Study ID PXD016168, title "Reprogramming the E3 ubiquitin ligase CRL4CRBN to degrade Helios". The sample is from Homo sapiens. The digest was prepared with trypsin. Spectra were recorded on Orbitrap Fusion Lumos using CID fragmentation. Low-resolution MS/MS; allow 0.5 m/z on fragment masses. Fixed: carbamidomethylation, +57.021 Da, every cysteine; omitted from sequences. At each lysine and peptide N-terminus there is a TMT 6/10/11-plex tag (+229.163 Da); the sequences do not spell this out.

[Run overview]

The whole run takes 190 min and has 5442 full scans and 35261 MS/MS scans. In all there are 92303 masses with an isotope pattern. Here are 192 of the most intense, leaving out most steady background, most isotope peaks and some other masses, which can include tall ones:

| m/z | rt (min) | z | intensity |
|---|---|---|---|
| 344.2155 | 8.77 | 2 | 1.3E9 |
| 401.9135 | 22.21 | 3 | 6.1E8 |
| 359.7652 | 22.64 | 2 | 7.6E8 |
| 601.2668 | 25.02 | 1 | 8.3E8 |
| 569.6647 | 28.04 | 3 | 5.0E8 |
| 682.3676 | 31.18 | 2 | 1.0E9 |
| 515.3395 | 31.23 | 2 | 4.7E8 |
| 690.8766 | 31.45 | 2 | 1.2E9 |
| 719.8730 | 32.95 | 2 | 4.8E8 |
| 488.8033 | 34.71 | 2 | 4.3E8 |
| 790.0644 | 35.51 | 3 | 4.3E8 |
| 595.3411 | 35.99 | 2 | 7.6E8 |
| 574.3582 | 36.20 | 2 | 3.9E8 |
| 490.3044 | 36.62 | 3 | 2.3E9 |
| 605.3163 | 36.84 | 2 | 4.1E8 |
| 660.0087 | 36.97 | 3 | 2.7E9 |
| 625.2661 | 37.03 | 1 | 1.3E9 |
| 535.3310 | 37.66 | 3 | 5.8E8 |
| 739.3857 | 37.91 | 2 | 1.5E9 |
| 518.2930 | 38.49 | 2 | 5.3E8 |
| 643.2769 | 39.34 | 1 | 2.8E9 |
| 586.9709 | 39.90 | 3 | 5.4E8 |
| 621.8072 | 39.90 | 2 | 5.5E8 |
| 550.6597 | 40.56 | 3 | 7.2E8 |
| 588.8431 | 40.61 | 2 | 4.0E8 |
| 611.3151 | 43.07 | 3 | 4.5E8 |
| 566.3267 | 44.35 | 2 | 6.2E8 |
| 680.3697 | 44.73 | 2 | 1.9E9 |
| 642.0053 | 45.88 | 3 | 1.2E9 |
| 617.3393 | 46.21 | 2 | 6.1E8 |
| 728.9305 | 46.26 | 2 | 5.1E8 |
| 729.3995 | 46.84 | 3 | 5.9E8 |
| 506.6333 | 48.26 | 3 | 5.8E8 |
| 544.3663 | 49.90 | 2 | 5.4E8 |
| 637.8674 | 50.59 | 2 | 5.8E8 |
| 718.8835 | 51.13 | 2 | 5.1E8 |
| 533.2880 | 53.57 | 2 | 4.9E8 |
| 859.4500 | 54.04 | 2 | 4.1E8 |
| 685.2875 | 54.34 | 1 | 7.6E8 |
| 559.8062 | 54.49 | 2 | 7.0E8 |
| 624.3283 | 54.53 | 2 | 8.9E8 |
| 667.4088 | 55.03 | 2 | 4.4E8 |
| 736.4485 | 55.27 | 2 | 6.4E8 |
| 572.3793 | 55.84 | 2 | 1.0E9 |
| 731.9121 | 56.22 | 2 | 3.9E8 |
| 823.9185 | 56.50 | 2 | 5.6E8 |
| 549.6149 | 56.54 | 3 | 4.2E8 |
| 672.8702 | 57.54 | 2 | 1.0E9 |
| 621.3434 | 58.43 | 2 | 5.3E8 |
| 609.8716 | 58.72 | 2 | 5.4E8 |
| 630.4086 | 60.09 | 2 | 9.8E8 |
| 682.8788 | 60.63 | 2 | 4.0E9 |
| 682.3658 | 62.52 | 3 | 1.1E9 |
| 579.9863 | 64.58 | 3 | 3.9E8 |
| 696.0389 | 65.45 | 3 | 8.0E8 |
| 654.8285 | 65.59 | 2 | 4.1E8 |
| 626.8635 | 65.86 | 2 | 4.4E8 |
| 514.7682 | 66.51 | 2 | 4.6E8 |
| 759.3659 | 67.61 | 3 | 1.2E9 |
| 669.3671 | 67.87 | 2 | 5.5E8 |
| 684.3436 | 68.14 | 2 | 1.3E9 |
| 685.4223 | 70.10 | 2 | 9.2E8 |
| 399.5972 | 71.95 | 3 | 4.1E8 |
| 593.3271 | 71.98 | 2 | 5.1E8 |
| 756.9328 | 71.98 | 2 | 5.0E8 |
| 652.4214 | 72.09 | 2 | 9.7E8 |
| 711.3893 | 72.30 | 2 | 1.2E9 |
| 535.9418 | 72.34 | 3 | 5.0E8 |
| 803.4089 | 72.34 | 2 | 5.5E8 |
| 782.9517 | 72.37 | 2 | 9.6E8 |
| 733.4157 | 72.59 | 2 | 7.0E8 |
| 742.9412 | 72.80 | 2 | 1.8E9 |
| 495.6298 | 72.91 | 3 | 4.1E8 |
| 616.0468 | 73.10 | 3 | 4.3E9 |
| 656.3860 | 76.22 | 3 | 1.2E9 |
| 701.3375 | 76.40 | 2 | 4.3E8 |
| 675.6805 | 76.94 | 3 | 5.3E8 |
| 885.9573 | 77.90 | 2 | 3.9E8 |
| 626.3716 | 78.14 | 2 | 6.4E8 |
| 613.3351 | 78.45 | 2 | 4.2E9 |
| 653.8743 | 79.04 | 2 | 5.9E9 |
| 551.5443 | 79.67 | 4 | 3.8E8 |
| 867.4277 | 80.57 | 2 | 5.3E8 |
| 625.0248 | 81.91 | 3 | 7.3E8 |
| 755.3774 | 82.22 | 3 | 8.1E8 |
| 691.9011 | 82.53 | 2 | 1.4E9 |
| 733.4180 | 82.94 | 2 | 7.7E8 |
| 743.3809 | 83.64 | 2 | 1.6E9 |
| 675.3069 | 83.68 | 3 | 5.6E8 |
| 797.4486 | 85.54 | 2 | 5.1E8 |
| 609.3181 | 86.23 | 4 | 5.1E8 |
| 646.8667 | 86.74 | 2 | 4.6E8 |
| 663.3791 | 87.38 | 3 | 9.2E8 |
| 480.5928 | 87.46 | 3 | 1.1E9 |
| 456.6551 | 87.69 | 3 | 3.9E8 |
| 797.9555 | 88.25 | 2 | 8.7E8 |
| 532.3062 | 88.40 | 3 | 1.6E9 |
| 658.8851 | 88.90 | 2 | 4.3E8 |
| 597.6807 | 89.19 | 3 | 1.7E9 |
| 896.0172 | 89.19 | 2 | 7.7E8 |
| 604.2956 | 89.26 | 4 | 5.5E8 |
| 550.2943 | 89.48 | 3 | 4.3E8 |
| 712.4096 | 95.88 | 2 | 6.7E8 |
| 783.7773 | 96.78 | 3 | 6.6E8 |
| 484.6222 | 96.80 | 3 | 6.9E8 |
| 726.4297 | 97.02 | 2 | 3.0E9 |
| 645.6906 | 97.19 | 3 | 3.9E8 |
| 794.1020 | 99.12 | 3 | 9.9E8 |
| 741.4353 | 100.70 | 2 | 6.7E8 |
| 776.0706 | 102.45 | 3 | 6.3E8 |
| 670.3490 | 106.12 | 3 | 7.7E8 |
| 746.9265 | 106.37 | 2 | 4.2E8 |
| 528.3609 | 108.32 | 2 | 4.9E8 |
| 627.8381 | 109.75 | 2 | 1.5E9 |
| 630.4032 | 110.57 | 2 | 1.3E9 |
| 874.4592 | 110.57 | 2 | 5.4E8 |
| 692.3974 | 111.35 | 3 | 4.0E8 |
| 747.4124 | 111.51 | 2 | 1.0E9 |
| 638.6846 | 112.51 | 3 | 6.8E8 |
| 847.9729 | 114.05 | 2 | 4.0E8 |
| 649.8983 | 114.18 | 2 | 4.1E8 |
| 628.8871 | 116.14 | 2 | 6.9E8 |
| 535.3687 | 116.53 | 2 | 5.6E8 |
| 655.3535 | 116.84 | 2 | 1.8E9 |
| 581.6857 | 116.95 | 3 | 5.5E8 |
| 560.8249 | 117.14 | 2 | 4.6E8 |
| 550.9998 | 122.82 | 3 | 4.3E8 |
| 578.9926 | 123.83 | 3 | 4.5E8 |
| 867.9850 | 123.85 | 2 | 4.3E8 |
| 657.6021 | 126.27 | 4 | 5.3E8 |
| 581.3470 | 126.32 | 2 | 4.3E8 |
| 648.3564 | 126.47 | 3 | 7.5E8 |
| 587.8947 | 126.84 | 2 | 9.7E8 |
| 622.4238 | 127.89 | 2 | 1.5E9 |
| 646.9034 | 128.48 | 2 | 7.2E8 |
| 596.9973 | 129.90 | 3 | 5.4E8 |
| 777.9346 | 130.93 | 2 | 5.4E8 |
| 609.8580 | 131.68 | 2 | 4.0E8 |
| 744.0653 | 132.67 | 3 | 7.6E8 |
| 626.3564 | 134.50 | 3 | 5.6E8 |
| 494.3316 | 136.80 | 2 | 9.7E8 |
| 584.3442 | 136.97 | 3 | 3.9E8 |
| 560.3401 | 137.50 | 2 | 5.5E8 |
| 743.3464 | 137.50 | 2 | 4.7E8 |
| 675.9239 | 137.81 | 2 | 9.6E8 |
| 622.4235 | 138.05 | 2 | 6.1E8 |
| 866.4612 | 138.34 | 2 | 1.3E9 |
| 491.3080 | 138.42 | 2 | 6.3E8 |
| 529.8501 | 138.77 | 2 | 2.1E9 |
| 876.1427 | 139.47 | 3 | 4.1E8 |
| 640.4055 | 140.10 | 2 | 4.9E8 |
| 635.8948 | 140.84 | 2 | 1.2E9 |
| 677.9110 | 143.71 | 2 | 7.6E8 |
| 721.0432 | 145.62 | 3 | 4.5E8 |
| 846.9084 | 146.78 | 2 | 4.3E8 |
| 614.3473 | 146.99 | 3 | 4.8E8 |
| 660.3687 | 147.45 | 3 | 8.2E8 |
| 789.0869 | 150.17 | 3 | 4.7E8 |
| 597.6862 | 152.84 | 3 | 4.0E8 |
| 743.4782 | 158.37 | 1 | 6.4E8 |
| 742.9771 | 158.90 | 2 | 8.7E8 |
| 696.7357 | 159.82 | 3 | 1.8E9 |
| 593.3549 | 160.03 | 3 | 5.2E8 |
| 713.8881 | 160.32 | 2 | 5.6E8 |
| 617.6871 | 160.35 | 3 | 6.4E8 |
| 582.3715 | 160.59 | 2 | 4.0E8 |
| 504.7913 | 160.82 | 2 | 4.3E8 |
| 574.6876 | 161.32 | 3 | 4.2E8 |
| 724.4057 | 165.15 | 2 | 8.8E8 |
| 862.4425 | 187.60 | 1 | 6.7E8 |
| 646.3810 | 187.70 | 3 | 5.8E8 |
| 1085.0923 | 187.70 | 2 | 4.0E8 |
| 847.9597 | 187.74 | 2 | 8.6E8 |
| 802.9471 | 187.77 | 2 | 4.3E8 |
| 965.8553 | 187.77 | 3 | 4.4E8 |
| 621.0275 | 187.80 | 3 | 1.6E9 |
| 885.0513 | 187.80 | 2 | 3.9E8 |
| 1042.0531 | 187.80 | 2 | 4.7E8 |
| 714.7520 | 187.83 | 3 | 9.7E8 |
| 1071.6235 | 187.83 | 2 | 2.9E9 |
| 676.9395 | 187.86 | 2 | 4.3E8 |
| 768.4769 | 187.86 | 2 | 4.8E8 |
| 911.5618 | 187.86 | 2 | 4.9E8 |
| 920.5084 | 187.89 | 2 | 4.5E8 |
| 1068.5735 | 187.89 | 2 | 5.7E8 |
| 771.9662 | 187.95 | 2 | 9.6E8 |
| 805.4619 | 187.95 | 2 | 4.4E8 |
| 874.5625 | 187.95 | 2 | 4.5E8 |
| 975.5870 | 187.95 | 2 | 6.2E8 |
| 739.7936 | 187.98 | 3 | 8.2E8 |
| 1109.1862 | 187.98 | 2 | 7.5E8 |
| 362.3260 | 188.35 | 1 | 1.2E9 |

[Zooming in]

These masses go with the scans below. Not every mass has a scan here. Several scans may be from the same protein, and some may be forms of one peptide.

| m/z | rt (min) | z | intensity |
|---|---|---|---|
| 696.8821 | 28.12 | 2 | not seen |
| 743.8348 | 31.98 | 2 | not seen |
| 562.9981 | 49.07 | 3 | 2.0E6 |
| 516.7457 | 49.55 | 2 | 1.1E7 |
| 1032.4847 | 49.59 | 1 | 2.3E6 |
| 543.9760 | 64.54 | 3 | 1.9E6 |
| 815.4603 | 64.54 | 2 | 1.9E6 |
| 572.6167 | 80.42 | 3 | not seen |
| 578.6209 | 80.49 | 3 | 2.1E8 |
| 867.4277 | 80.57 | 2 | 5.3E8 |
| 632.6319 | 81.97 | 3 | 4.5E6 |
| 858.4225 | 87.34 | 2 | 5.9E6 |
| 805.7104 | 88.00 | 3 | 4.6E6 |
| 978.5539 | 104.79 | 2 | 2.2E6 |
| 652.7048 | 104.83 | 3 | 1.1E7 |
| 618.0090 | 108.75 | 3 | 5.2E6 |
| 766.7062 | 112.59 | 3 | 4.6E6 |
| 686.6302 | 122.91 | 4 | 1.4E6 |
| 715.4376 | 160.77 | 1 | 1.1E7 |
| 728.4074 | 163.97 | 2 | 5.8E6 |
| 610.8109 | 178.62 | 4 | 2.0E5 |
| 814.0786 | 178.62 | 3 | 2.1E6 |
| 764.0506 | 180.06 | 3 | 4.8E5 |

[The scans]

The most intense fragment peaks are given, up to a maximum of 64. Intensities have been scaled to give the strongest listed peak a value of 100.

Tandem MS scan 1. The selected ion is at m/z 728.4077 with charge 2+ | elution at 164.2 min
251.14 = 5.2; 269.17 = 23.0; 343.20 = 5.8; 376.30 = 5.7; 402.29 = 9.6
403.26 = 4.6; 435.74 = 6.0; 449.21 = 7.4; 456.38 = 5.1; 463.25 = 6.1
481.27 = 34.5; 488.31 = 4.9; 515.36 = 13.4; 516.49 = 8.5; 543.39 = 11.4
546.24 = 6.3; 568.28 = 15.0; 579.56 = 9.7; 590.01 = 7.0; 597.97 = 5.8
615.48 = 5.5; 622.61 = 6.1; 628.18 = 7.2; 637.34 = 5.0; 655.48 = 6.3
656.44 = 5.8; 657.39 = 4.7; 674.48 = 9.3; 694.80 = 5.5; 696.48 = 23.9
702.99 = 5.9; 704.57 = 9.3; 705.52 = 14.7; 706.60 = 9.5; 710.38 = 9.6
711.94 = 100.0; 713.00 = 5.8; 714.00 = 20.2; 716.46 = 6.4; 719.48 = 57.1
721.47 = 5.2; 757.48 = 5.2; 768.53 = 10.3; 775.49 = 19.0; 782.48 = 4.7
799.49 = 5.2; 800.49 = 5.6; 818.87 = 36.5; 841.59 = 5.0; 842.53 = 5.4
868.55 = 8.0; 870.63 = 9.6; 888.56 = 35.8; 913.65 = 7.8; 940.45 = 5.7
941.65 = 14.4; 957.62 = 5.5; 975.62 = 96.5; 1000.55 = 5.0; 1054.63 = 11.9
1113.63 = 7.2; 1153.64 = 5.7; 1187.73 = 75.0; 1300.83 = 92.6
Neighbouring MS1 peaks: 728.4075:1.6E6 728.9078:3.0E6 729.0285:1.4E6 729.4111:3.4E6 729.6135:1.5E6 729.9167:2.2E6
Likeliest peptide: LLSMTLSPDLH
Reliability: 0.99
Ion assignments:
- y2, 269.17
- y4, 481.27
- y5, 568.28
- y7, 782.48
- y9, 1000.55
- y10, 1113.63
- b1, 343.20
- b2, 456.38
- b3, 543.39
- b4, 674.48
- b5, 775.49
- b6, 888.56
- b7, 975.62
- b9, 1187.73
- b10, 1300.83
- y2-H2O, 251.14
- y4-H2O, 463.25
- b5-H2O, 757.48
- b6-H2O, 870.63
- b7-H2O, 957.62
- b8-H2O, 1054.63
- a3, 515.36
- parent-H2O²⁺, 719.48

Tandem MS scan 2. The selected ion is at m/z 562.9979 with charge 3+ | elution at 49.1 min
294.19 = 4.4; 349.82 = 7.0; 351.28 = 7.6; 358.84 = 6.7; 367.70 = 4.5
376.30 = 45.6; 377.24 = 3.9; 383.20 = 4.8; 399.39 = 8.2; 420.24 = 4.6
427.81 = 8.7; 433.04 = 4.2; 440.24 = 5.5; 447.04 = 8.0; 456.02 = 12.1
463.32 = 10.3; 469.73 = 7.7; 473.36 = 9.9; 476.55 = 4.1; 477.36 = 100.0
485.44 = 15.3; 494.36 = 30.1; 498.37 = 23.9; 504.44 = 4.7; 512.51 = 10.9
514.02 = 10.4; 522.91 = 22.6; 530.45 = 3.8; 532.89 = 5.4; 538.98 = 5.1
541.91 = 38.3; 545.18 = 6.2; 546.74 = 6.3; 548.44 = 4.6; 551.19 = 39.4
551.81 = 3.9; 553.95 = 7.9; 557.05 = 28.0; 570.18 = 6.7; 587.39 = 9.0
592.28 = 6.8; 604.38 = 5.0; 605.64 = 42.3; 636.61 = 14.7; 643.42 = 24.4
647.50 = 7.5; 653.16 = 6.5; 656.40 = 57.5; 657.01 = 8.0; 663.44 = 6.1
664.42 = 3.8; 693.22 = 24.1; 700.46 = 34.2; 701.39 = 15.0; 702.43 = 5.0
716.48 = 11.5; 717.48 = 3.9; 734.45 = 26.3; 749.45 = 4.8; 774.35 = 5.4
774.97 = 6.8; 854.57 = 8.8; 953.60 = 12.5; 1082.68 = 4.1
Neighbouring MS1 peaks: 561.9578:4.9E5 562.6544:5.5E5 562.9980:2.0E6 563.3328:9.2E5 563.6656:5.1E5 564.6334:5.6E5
Likeliest peptide: TAAGLGPGVEQTK
Reliability: 0.99
Ion assignments:
- y1, 376.30
- y2, 477.36
- y4, 734.45
- y4²⁺, 367.70
- y7²⁺, 494.36
- y8²⁺, 522.91
- b3, 473.36
- b4, 530.45
- b6, 700.46
- b7²⁺, 399.39
- b8, 854.57
- b8²⁺, 427.81
- b9, 953.60
- b10, 1082.68
- b10²⁺, 541.91
- b12²⁺, 656.40
- y3-H2O, 587.39
- y4-H2O, 716.48
- y7-H2O²⁺, 485.44
- y8-H2O²⁺, 514.02
- b11²⁺ or y3, 605.64
- b5 or y11²⁺, 643.42
- parent-H2O³⁺, 557.05
- y1 isotope, 377.24
- b6 isotope, 701.39

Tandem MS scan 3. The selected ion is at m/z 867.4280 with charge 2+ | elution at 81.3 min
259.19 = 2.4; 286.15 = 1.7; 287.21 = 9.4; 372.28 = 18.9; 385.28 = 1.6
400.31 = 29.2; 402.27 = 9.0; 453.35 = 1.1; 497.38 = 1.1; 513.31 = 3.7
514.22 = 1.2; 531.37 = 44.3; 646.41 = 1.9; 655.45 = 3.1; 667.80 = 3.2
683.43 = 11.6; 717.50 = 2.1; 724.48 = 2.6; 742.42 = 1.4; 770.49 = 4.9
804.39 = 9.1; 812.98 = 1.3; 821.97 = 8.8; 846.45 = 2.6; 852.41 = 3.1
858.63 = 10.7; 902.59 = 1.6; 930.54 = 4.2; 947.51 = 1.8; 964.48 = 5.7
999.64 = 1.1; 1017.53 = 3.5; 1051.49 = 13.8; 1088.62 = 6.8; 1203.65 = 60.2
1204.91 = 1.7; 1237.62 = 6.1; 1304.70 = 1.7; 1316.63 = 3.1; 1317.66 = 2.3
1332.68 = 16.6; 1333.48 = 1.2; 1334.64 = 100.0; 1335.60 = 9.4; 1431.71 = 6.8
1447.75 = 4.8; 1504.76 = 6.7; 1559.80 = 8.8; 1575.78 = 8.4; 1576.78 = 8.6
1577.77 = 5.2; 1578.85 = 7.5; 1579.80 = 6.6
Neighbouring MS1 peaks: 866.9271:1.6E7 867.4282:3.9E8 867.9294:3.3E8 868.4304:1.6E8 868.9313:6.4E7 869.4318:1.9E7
Likeliest peptide: GLPWSCSADEVQR
Reliability: 0.99
Ion assignments:
- y3, 402.27
- y4, 531.37
- y5, 646.41
- y6, 717.50
- y7, 804.39
- y8, 964.48
- y9, 1051.49
- y10, 1237.62
- y11, 1334.64
- y11²⁺, 667.80
- y12, 1447.75
- y12²⁺, 724.48
- b1, 287.21
- b2, 400.31
- b3, 497.38
- b4, 683.43
- b5, 770.49
- b6, 930.54
- b7, 1017.53
- b8, 1088.62
- b9, 1203.65
- b10, 1332.68
- b11, 1431.71
- b12, 1559.80
- y3-NH3, 385.28
- y4-H2O, 513.31
- y11-H2O, 1316.63
- b7-H2O, 999.64
- a1, 259.19
- a2, 372.28
- a4, 655.45
- parent-H2O²⁺, 858.63
- y11 isotope, 1335.60

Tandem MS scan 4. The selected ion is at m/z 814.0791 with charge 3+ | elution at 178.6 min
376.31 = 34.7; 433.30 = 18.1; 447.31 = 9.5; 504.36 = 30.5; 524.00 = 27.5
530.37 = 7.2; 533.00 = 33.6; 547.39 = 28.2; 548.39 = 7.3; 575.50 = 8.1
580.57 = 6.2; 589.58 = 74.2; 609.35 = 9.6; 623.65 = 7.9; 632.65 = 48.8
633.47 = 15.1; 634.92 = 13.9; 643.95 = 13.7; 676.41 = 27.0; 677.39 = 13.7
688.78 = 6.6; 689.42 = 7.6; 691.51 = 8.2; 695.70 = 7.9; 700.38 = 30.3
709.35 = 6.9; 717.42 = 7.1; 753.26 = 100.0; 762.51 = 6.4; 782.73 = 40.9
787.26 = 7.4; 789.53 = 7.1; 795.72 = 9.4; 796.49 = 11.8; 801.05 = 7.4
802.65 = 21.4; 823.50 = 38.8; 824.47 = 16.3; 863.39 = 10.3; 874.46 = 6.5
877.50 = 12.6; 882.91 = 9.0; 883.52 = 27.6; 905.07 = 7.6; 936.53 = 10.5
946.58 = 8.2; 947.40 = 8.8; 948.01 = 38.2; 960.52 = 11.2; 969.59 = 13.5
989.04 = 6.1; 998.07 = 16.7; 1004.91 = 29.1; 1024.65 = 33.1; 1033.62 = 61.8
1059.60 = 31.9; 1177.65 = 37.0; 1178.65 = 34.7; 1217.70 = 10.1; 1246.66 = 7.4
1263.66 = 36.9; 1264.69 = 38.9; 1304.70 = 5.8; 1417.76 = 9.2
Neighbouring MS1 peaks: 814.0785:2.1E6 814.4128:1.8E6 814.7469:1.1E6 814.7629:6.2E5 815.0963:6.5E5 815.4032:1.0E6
Likeliest peptide: DHSFFSNLPDDIFENGK
Reliability: 0.99
Ion assignments:
- y1, 376.31
- y2, 433.30
- y3, 547.39
- y4, 676.41
- y5, 823.50
- y6, 936.53
- y9, 1263.66
- y9²⁺, 632.65
- y10²⁺, 688.78
- y12²⁺, 789.53
- b7²⁺, 533.00
- b8, 1177.65
- b8²⁺, 589.58
- b10²⁺, 695.70
- b11²⁺, 753.26
- b13²⁺, 882.91
- b14²⁺, 947.40
- b15²⁺, 1004.91
- y3-NH3, 530.37
- b8-H2O²⁺, 580.57
- b5 or y13²⁺, 863.39
- y3 isotope, 548.39
- y4 isotope, 677.39
- y5 isotope, 824.47
- b8 isotope, 1178.65

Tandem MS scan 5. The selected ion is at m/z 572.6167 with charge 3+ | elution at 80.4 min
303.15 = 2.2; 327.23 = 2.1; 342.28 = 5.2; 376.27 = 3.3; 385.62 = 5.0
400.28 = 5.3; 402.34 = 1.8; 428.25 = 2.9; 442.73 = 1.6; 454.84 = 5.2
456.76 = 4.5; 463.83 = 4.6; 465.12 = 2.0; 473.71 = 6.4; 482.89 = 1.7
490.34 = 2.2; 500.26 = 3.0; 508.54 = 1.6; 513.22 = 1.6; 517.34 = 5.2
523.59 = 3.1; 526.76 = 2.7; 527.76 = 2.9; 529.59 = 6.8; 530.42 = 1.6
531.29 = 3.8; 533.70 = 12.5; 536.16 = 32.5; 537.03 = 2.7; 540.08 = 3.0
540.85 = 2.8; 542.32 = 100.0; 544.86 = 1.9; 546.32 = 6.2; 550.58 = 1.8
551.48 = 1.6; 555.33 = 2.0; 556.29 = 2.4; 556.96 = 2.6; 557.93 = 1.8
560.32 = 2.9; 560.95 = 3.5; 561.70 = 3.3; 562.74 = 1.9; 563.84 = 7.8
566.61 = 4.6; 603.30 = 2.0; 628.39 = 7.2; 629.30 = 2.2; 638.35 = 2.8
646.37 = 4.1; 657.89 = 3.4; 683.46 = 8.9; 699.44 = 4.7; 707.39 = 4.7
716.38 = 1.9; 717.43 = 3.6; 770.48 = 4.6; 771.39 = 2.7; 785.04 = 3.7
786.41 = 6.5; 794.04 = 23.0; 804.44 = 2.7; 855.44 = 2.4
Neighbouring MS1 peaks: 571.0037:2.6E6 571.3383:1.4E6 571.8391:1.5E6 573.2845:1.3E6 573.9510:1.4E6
Against scan 3, the neutral mass is about 18.01 Da lighter. Recurring here: that scan's b2, b4, b5, y4, y5 and y6. Shifted by that mass: scan 3's y7 to 786.41.
Likeliest peptide: GLPWSCS[Dehydrated]ADEVQR
Reliability: 0.70
Runners-up: GLPWS[Dehydrated]CSADEVQR 0.15
These differ only in where the modification sits.
Ion assignments, taking the likeliest candidate:
- y2, 303.15
- y4, 531.29
- y5, 646.37
- y6, 717.43
- y7, 786.41
- y8²⁺, 473.71
- b2, 400.28
- b4, 683.46
- b5, 770.48
- b8²⁺, 536.16

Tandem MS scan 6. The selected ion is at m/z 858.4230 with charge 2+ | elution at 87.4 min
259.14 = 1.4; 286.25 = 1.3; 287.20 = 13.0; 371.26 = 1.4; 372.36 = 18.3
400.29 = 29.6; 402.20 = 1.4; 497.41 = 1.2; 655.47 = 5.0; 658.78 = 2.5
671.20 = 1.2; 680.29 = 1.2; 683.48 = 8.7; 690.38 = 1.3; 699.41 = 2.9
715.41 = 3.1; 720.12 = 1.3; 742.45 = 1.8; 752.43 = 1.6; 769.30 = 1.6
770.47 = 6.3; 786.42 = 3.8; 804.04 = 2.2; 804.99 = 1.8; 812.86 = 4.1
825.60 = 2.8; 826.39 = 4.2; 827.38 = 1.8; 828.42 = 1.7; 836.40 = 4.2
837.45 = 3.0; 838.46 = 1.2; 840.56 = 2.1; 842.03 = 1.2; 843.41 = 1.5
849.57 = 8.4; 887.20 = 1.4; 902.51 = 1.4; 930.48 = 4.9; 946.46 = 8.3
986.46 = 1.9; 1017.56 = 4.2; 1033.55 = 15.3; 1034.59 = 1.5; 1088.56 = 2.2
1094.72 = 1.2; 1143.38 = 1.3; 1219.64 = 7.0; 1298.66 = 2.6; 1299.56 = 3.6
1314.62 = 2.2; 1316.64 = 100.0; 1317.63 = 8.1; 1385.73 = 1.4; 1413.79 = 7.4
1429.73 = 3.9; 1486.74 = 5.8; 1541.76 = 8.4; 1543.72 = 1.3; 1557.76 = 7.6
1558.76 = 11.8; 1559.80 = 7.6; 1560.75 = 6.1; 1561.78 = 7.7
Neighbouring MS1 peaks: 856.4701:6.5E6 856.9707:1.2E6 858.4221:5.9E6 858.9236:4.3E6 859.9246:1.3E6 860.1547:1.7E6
Compared with scan 3, this peptide measures about 18.01 Da lighter. Shared peaks include that scan's b1, b2, b3, b4, b5, b6, b7 and b8. Moved by the same mass: that scan's b10 to 1314.62, b11 to 1413.79, b12 to 1541.76, y6 to 699.41, y7 to 786.42.
Likeliest peptide: GLPWSCSAD[Dehydrated]EVQR
Reliability: 0.65
Runners-up: GLPWSCSADE[Dehydrated]VQR 0.25
These differ only in where the modification sits.
Ion assignments, taking the likeliest candidate:
- y6, 699.41
- y7, 786.42
- y8, 946.46
- y9, 1033.55
- y10, 1219.64
- y11, 1316.64
- y11²⁺, 658.78
- y12, 1429.73
- y12²⁺, 715.41
- b1, 287.20
- b2, 400.29
- b3, 497.41
- b4, 683.48
- b5, 770.47
- b6, 930.48
- b7, 1017.56
- b8, 1088.56
- b10, 1314.62
- b11, 1413.79
- b12, 1541.76
- y11-H2O, 1298.66
- y11-NH3, 1299.56
- b5-H2O, 752.43
- a2, 372.36
- a4, 655.47
- parent-H2O²⁺, 849.57
- y9 isotope, 1034.59
- y11 isotope, 1317.63

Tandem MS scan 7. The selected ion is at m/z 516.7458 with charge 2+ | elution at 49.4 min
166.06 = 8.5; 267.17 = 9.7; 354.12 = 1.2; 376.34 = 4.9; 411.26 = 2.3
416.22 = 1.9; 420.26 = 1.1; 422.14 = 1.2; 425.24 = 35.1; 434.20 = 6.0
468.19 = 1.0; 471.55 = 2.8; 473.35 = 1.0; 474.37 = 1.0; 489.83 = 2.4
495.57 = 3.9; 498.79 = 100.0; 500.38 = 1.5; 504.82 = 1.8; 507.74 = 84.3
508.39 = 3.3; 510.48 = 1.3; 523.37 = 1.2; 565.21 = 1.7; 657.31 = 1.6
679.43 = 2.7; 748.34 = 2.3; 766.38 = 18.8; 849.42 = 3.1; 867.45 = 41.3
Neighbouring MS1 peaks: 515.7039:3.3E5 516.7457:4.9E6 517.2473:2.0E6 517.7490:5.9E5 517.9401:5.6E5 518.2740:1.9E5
Likeliest peptide: YGDGGSTF
Reliability: 0.99
Ion assignments:
- y1, 166.06
- y2, 267.17
- y4, 411.26
- b5, 679.43
- b6, 766.38
- b7, 867.45
- b6-H2O, 748.34
- b7-H2O, 849.42
- parent-H2O²⁺, 507.74

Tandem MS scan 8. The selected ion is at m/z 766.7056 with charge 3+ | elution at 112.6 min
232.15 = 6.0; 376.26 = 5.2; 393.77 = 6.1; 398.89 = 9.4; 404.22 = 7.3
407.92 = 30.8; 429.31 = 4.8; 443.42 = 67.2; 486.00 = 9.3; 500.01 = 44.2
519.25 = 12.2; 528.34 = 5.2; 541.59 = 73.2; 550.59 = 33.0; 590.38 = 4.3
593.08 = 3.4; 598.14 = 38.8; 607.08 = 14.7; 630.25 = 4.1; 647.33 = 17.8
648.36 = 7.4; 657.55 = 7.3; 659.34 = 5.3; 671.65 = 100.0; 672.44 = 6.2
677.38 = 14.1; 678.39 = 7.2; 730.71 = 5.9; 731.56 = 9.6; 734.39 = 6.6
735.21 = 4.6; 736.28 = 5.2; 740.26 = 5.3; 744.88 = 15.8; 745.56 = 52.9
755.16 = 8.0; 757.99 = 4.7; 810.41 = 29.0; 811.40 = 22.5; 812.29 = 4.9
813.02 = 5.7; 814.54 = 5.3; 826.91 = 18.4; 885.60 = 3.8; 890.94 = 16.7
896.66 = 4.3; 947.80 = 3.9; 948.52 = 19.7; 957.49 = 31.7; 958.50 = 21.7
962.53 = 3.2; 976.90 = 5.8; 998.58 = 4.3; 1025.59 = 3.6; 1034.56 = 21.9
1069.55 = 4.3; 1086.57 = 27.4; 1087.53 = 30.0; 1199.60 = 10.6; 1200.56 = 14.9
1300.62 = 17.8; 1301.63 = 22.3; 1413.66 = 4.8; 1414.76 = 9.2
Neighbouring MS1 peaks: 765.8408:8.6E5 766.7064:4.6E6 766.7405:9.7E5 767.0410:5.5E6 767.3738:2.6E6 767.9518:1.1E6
Likeliest peptide: CSLSHAITLEFYQDGN[Deamidated]GR
Reliability: 0.90
Ion assignments:
- y2, 232.15
- y4, 404.22
- y5, 519.25
- y6, 647.33
- y7, 810.41
- y8, 957.49
- y9, 1086.57
- y10, 1199.60
- y11, 1300.62
- y12, 1413.66
- y14³⁺, 541.59
- b3, 590.38
- b4, 677.38
- b5, 814.54
- b5²⁺, 407.92
- b6, 885.60
- b6²⁺, 443.42
- b7, 998.58
- b7²⁺, 500.01
- b8²⁺, 550.59
- b9²⁺, 607.08
- b10²⁺, 671.65
- b11²⁺, 744.88
- b12²⁺, 826.91
- b13²⁺, 890.94
- y6-NH3, 630.25
- y9-NH3, 1069.55
- b4-H2O, 659.34
- b5-H2O²⁺, 398.89
- b9-H2O²⁺, 598.14
- y6 isotope, 648.36
- b4 isotope, 678.39
- y8 isotope, 958.50

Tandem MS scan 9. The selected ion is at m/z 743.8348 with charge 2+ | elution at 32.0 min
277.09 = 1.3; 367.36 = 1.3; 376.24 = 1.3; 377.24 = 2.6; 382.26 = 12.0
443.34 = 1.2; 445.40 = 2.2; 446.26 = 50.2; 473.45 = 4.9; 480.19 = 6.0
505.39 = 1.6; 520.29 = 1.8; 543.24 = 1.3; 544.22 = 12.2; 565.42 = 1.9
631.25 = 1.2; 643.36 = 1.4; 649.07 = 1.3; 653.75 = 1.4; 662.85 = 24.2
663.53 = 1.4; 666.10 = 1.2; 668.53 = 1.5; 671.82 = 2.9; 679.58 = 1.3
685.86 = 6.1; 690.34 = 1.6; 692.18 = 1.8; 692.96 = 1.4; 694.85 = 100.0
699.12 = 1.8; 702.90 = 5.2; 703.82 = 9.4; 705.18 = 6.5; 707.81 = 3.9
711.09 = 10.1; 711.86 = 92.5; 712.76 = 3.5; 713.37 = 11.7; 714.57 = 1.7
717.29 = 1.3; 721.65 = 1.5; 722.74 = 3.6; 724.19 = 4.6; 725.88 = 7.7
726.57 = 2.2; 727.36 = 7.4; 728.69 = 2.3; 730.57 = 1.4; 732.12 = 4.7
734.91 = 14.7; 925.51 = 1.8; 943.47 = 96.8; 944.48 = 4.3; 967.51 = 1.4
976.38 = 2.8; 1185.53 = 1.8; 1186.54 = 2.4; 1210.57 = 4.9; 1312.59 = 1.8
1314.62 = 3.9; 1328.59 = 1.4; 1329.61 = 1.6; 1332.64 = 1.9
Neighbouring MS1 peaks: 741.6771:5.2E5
Likeliest peptide: no reliable match

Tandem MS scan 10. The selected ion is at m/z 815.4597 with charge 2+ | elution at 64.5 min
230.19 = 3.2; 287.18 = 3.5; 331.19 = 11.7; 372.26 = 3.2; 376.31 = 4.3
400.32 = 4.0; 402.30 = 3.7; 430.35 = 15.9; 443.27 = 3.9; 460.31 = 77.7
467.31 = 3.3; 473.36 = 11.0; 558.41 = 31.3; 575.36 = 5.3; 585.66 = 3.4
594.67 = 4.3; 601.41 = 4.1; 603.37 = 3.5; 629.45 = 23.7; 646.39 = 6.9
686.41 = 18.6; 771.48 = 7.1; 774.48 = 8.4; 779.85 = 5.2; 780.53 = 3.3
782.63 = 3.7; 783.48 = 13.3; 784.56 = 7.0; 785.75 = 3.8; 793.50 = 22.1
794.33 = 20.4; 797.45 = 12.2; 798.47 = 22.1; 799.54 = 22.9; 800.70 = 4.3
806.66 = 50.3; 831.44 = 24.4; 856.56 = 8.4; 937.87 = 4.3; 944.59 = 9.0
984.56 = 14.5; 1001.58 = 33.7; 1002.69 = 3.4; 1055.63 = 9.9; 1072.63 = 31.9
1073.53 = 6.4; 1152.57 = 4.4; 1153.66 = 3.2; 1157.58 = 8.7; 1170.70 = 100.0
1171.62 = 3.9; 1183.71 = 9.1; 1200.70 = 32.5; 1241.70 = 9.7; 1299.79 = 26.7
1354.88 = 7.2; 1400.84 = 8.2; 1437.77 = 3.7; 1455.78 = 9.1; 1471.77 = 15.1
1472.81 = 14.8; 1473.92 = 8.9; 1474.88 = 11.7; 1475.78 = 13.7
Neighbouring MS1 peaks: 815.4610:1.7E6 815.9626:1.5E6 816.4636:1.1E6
Likeliest peptide: TVQAGLGQADALTR
Reliability: 0.99
Ion assignments:
- y4, 460.31
- y5, 575.36
- y6, 646.39
- y7, 774.48
- y8, 831.44
- y9, 944.59
- y10, 1001.58
- y11, 1072.63
- y12, 1200.70
- y13, 1299.79
- b1, 331.19
- b2, 430.35
- b3, 558.41
- b4, 629.45
- b5, 686.41
- b6, 799.54
- b7, 856.56
- b9, 1055.63
- b10, 1170.70
- b11, 1241.70
- b12, 1354.88
- b13, 1455.78
- y3-NH3, 372.26
- y4-NH3, 443.27
- y12-NH3, 1183.71
- b6-NH3, 782.63
- b10-H2O, 1152.57
- b13-H2O, 1437.77
- a2, 402.30
- a4, 601.41
- a6, 771.48
- b8 or y10-NH3, 984.56
- parent-H2O²⁺, 806.66
- b6 isotope, 800.70
- y10 isotope, 1002.69
- y11 isotope, 1073.53
- b10 isotope, 1171.62

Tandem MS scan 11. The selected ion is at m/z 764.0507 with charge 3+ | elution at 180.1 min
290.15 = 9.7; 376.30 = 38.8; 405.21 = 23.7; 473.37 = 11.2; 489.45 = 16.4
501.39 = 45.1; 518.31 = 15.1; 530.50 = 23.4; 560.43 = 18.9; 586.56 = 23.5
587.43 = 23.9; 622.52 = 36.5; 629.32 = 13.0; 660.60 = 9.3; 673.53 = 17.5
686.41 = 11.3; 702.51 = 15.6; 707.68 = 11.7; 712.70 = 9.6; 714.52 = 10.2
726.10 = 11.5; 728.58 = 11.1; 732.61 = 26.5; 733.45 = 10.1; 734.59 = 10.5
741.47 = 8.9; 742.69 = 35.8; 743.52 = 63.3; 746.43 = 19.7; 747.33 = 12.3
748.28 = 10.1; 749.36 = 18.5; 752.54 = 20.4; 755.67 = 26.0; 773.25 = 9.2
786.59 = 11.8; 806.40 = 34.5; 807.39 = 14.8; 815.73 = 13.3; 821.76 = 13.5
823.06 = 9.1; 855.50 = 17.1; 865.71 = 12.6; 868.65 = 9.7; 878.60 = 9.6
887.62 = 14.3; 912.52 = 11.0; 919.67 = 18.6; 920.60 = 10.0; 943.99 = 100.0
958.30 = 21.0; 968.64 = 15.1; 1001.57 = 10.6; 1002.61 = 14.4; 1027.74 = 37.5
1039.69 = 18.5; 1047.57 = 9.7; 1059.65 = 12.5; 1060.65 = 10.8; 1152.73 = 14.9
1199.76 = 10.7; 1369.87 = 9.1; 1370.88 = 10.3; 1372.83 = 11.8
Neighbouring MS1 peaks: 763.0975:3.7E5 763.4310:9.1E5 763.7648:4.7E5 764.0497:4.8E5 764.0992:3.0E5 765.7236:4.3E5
Likeliest peptide: EIGPNDGFLAQLCQLN[Deamidated]DR
Reliability: 0.75
Runners-up: EIGPNDGFLAQLCQ[Deamidated]LNDR 0.15
These differ only in where the modification sits.
Ion assignments, taking the likeliest candidate:
- y2, 290.15
- y3, 405.21
- y4, 518.31
- y6, 806.40
- y7, 919.67
- y8, 1047.57
- b6, 855.50
- b7, 912.52
- b8, 1059.65
- b10²⁺, 622.52
- b11²⁺, 686.41
- b12²⁺, 742.69
- b13²⁺, 823.06
- y5-NH3, 629.32
- a3, 501.39
- y6 isotope, 807.39
- y7 isotope, 920.60

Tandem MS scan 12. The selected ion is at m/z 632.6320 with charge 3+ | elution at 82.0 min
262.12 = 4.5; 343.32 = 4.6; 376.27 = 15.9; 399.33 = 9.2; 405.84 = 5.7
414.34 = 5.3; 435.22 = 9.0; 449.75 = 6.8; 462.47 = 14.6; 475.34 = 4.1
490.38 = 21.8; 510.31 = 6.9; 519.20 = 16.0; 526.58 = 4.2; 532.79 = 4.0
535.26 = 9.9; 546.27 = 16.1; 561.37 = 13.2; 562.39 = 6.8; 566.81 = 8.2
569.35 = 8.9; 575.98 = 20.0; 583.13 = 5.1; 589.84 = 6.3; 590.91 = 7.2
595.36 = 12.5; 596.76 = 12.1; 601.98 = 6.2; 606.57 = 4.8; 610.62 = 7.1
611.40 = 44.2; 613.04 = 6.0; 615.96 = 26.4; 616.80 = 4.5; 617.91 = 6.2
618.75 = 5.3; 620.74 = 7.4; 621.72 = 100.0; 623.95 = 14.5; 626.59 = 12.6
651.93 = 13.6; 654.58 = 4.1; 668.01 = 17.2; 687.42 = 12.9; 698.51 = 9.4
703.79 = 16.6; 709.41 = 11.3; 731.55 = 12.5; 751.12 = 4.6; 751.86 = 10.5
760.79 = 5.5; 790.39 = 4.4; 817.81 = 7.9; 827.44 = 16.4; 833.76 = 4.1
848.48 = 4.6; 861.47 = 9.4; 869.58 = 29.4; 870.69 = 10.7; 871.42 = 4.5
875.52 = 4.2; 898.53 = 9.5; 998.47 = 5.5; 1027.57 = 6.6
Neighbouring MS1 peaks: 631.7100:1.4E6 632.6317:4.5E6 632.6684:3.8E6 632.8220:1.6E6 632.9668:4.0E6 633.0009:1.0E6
Likeliest peptide: LPEEEAECYFHSR
Reliability: 0.99
Ion assignments:
- y2, 262.12
- y3, 399.33
- y4, 546.27
- y5, 709.41
- y6, 869.58
- y6²⁺, 435.22
- y7, 998.47
- y8²⁺, 535.26
- b1, 343.32
- b3, 569.35
- b4, 698.51
- b5, 827.44
- b6, 898.53
- b6²⁺, 449.75
- b7, 1027.57
- b11²⁺, 817.81
- b12²⁺, 861.47
- y6 isotope, 870.69

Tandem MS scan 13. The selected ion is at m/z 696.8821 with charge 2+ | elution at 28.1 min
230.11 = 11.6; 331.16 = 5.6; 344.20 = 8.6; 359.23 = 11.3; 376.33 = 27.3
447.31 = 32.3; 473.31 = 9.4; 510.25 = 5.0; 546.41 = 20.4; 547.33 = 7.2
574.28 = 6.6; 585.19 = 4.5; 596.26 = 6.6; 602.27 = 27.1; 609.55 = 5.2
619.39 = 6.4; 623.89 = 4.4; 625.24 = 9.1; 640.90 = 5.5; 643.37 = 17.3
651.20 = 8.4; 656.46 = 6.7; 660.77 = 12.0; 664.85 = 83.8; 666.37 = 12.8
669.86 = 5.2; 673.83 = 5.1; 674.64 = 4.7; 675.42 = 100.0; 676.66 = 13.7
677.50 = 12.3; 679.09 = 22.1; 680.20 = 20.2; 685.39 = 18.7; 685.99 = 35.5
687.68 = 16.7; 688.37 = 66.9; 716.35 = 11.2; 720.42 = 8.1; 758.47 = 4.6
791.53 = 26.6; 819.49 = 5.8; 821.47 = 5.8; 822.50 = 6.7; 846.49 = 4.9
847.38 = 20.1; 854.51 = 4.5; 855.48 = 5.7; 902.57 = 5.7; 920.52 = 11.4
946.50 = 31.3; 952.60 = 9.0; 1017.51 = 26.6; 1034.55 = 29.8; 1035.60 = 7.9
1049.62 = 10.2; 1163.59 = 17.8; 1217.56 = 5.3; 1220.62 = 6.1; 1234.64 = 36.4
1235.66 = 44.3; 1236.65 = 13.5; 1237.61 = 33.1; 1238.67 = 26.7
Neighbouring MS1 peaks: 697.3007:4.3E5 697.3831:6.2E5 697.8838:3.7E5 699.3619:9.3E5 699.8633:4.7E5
Likeliest peptide: ENENMVAK
Reliability: 0.99
Ion assignments:
- y1, 376.33
- y2, 447.31
- y3, 546.41
- y5, 791.53
- y6, 920.52
- y7, 1034.55
- b1, 359.23
- b2, 473.31
- b3, 602.27
- b4, 716.35
- b5, 847.38
- b6, 946.50
- b7, 1017.51
- y6-H2O, 902.57
- b3-NH3, 585.19
- a1, 331.16
- a3, 574.28
- a5, 819.49
- y3 isotope, 547.33
- y7 isotope, 1035.60

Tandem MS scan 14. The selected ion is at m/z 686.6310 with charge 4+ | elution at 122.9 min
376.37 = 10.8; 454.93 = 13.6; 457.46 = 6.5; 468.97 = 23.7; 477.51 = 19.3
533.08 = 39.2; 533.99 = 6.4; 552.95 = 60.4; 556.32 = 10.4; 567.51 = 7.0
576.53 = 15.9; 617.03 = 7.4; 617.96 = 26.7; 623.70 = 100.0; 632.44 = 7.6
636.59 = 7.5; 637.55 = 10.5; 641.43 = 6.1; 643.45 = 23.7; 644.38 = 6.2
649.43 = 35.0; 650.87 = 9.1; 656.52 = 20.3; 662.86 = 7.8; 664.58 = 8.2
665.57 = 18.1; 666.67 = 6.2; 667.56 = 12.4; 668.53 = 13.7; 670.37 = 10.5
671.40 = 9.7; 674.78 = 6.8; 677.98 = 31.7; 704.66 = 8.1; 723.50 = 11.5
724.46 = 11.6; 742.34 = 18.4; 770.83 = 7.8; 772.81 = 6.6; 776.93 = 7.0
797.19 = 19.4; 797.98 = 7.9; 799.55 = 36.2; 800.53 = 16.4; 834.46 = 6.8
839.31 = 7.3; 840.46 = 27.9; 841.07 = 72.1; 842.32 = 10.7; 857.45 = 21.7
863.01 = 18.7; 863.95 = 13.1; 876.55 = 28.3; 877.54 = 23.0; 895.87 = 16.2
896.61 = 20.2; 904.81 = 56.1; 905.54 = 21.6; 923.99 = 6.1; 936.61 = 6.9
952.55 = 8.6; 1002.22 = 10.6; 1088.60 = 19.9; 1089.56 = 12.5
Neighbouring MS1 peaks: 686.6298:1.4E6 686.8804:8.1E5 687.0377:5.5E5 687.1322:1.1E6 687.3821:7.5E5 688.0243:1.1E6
Likeliest peptide: NLVSVGHQSFKPDMISQLER
Reliability: 0.99
Ion assignments:
- y5, 632.44
- y7, 876.55
- y9, 1088.60
- y10²⁺, 723.50
- y11²⁺, 797.19
- y12²⁺, 840.46
- y13²⁺, 904.81
- b2, 457.46
- b3, 556.32
- b4, 643.45
- b6, 799.55
- b7, 936.61
- b7²⁺, 468.97
- b8²⁺, 533.08
- b9²⁺, 576.53
- b11³⁺, 552.95
- b13³⁺, 623.70
- b5-H2O, 724.46
- y14³⁺ or b10²⁺, 649.43
- b4 isotope, 644.38
- b6 isotope, 800.53
- y9 isotope, 1089.56

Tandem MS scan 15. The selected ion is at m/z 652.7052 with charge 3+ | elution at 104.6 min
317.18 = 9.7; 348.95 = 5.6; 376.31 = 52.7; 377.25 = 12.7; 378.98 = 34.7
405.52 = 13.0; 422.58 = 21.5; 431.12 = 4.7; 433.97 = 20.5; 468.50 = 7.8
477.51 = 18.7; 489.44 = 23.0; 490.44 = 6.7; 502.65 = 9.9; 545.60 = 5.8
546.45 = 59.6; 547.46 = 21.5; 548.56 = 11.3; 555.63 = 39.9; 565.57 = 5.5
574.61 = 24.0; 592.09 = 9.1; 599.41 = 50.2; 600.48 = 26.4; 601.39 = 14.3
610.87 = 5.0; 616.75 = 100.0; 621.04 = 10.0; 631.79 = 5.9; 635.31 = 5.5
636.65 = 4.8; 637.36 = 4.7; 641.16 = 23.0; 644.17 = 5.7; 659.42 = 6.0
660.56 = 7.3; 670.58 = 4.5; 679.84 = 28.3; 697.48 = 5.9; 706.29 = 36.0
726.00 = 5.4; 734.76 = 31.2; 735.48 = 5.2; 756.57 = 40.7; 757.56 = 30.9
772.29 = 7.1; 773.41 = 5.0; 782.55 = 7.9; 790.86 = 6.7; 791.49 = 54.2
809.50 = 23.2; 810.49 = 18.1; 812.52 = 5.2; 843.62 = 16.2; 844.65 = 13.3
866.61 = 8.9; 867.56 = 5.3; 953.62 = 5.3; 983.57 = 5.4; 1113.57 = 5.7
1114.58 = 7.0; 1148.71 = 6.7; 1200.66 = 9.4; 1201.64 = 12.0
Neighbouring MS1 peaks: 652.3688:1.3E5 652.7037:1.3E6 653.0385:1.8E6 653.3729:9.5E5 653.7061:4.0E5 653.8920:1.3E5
Likeliest peptide: SPGQPIGSCSPLGLK
Reliability: 0.99
Ion assignments:
- y1, 376.31
- y2, 489.44
- y3, 546.45
- y4, 659.42
- y5, 756.57
- y5²⁺, 378.98
- y6, 843.62
- y6²⁺, 422.58
- y7²⁺, 502.65
- y9²⁺, 574.61
- y11²⁺, 679.84
- b1, 317.18
- b4, 599.41
- b6, 809.50
- b6²⁺, 405.52
- b7, 866.61
- b7²⁺, 433.97
- b8, 953.62
- b8²⁺, 477.51
- b9, 1113.57
- b10, 1200.66
- b12²⁺, 706.29
- b13²⁺, 734.76
- y11-H2O²⁺, 670.58
- b8-H2O²⁺, 468.50
- b10-H2O²⁺, 592.09
- y1 isotope, 377.25
- y2 isotope, 490.44
- y3 isotope, 547.46
- b4 isotope, 600.48
- b7 isotope, 867.56

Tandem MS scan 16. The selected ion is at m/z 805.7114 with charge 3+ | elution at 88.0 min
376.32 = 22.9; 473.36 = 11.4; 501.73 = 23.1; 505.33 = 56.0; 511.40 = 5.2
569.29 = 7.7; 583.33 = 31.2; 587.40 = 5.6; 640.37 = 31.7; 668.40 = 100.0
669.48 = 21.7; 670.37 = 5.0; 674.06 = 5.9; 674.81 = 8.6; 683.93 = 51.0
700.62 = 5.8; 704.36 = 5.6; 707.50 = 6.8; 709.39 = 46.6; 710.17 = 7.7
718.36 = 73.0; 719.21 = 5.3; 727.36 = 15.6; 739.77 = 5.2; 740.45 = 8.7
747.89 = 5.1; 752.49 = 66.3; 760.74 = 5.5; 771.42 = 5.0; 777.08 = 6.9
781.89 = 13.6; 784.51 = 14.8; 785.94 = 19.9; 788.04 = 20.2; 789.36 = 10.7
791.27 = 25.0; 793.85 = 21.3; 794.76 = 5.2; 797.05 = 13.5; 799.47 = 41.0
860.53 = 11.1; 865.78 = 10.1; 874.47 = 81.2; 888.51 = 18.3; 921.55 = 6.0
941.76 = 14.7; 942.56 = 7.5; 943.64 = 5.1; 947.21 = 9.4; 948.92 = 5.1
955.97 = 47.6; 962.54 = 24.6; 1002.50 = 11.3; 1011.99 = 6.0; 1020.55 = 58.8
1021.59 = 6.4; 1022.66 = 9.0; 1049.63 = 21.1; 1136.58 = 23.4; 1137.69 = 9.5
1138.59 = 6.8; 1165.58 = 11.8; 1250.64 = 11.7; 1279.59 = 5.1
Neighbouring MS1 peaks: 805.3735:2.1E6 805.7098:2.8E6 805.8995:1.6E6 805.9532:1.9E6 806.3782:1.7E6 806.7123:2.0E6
Likeliest peptide: HCFDVNYNSSYMYEK
Reliability: 0.99
Ion assignments:
- y1, 376.32
- y2, 505.33
- y3, 668.40
- y4, 799.47
- y5, 962.54
- y6, 1049.63
- y7, 1136.58
- y8, 1250.64
- y9²⁺, 707.50
- b4, 789.36
- b5, 888.51
- b6, 1002.50
- b6²⁺, 501.73
- b7, 1165.58
- b7²⁺, 583.33
- b8, 1279.59
- b8²⁺, 640.37
- b9²⁺, 683.93
- b10²⁺, 727.36
- b12²⁺, 874.47
- b13²⁺, 955.97
- b14²⁺, 1020.55
- b4-H2O, 771.42
- b9-H2O²⁺, 674.81
- b10-H2O²⁺, 718.36
- y3 isotope, 669.48
- y7 isotope, 1137.69

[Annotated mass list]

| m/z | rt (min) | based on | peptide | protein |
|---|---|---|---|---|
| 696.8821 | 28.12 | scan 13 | ENENMVAK | TMF1 |
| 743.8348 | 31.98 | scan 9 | no label | - |
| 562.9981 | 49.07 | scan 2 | TAAGLGPGVEQTK | SYMPK |
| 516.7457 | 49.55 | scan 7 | YGDGGSTF | HNRNPH1 |
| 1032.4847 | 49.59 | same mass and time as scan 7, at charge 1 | YGDGGSTF | HNRNPH1 |
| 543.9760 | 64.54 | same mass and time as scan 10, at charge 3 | TVQAGLGQADALTR | TARBP1 |
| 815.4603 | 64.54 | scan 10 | TVQAGLGQADALTR | TARBP1 |
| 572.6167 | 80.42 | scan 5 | GLPWSCS[Dehydrated]ADEVQR (site uncertain) | HNRNPH1 |
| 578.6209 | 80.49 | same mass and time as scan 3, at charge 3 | GLPWSCSADEVQR | HNRNPH1 |
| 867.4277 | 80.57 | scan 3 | GLPWSCSADEVQR | HNRNPH1 |
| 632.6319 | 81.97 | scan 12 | LPEEEAECYFHSR | PNPO |
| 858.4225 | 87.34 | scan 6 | GLPWSCSAD[Dehydrated]EVQR (site uncertain) | HNRNPH1 |
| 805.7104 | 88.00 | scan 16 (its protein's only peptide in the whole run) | HCFDVNYNSSYMYEK | IKZF3 (rests on one peptide) |
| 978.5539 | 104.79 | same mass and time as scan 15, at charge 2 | SPGQPIGSCSPLGLK | TARBP1 |
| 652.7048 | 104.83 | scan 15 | SPGQPIGSCSPLGLK | TARBP1 |
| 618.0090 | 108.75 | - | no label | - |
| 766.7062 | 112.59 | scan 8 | CSLSHAITLEFYQDGN[Deamidated]GR | NOMO1 (or a close relative) |
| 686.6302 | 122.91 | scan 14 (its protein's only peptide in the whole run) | NLVSVGHQSFKPDMISQLER | ZNF235 (rests on one peptide) |
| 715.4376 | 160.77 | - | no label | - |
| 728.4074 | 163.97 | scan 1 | LLSMTLSPDLH | TBCD |
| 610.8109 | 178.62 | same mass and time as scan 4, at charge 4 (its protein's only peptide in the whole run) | DHSFFSNLPDDIFENGK | RIPOR2 (rests on one peptide) |
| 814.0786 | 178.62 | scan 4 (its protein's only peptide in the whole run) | DHSFFSNLPDDIFENGK | RIPOR2 (rests on one peptide) |
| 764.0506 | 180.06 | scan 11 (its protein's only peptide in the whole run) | EIGPNDGFLAQLCQLN[Deamidated]DR (site uncertain) | DUSP3 (rests on one peptide) |

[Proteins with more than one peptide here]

- Scans 3, 5, 6 and 7: 2 peptides of Heterogeneous nuclear ribonucleoprotein H (HNRNPH1, P31943). These scans cover residues 17-29 and 276-283 of its 449 residues.
- Scans 10 and 15: 2 peptides of tRNA (guanosine(18)-2'-O)-methyltransferase TARBP1 (TARBP1, Q13395). These scans cover residues 268-281 and 435-449 of its 1621 residues.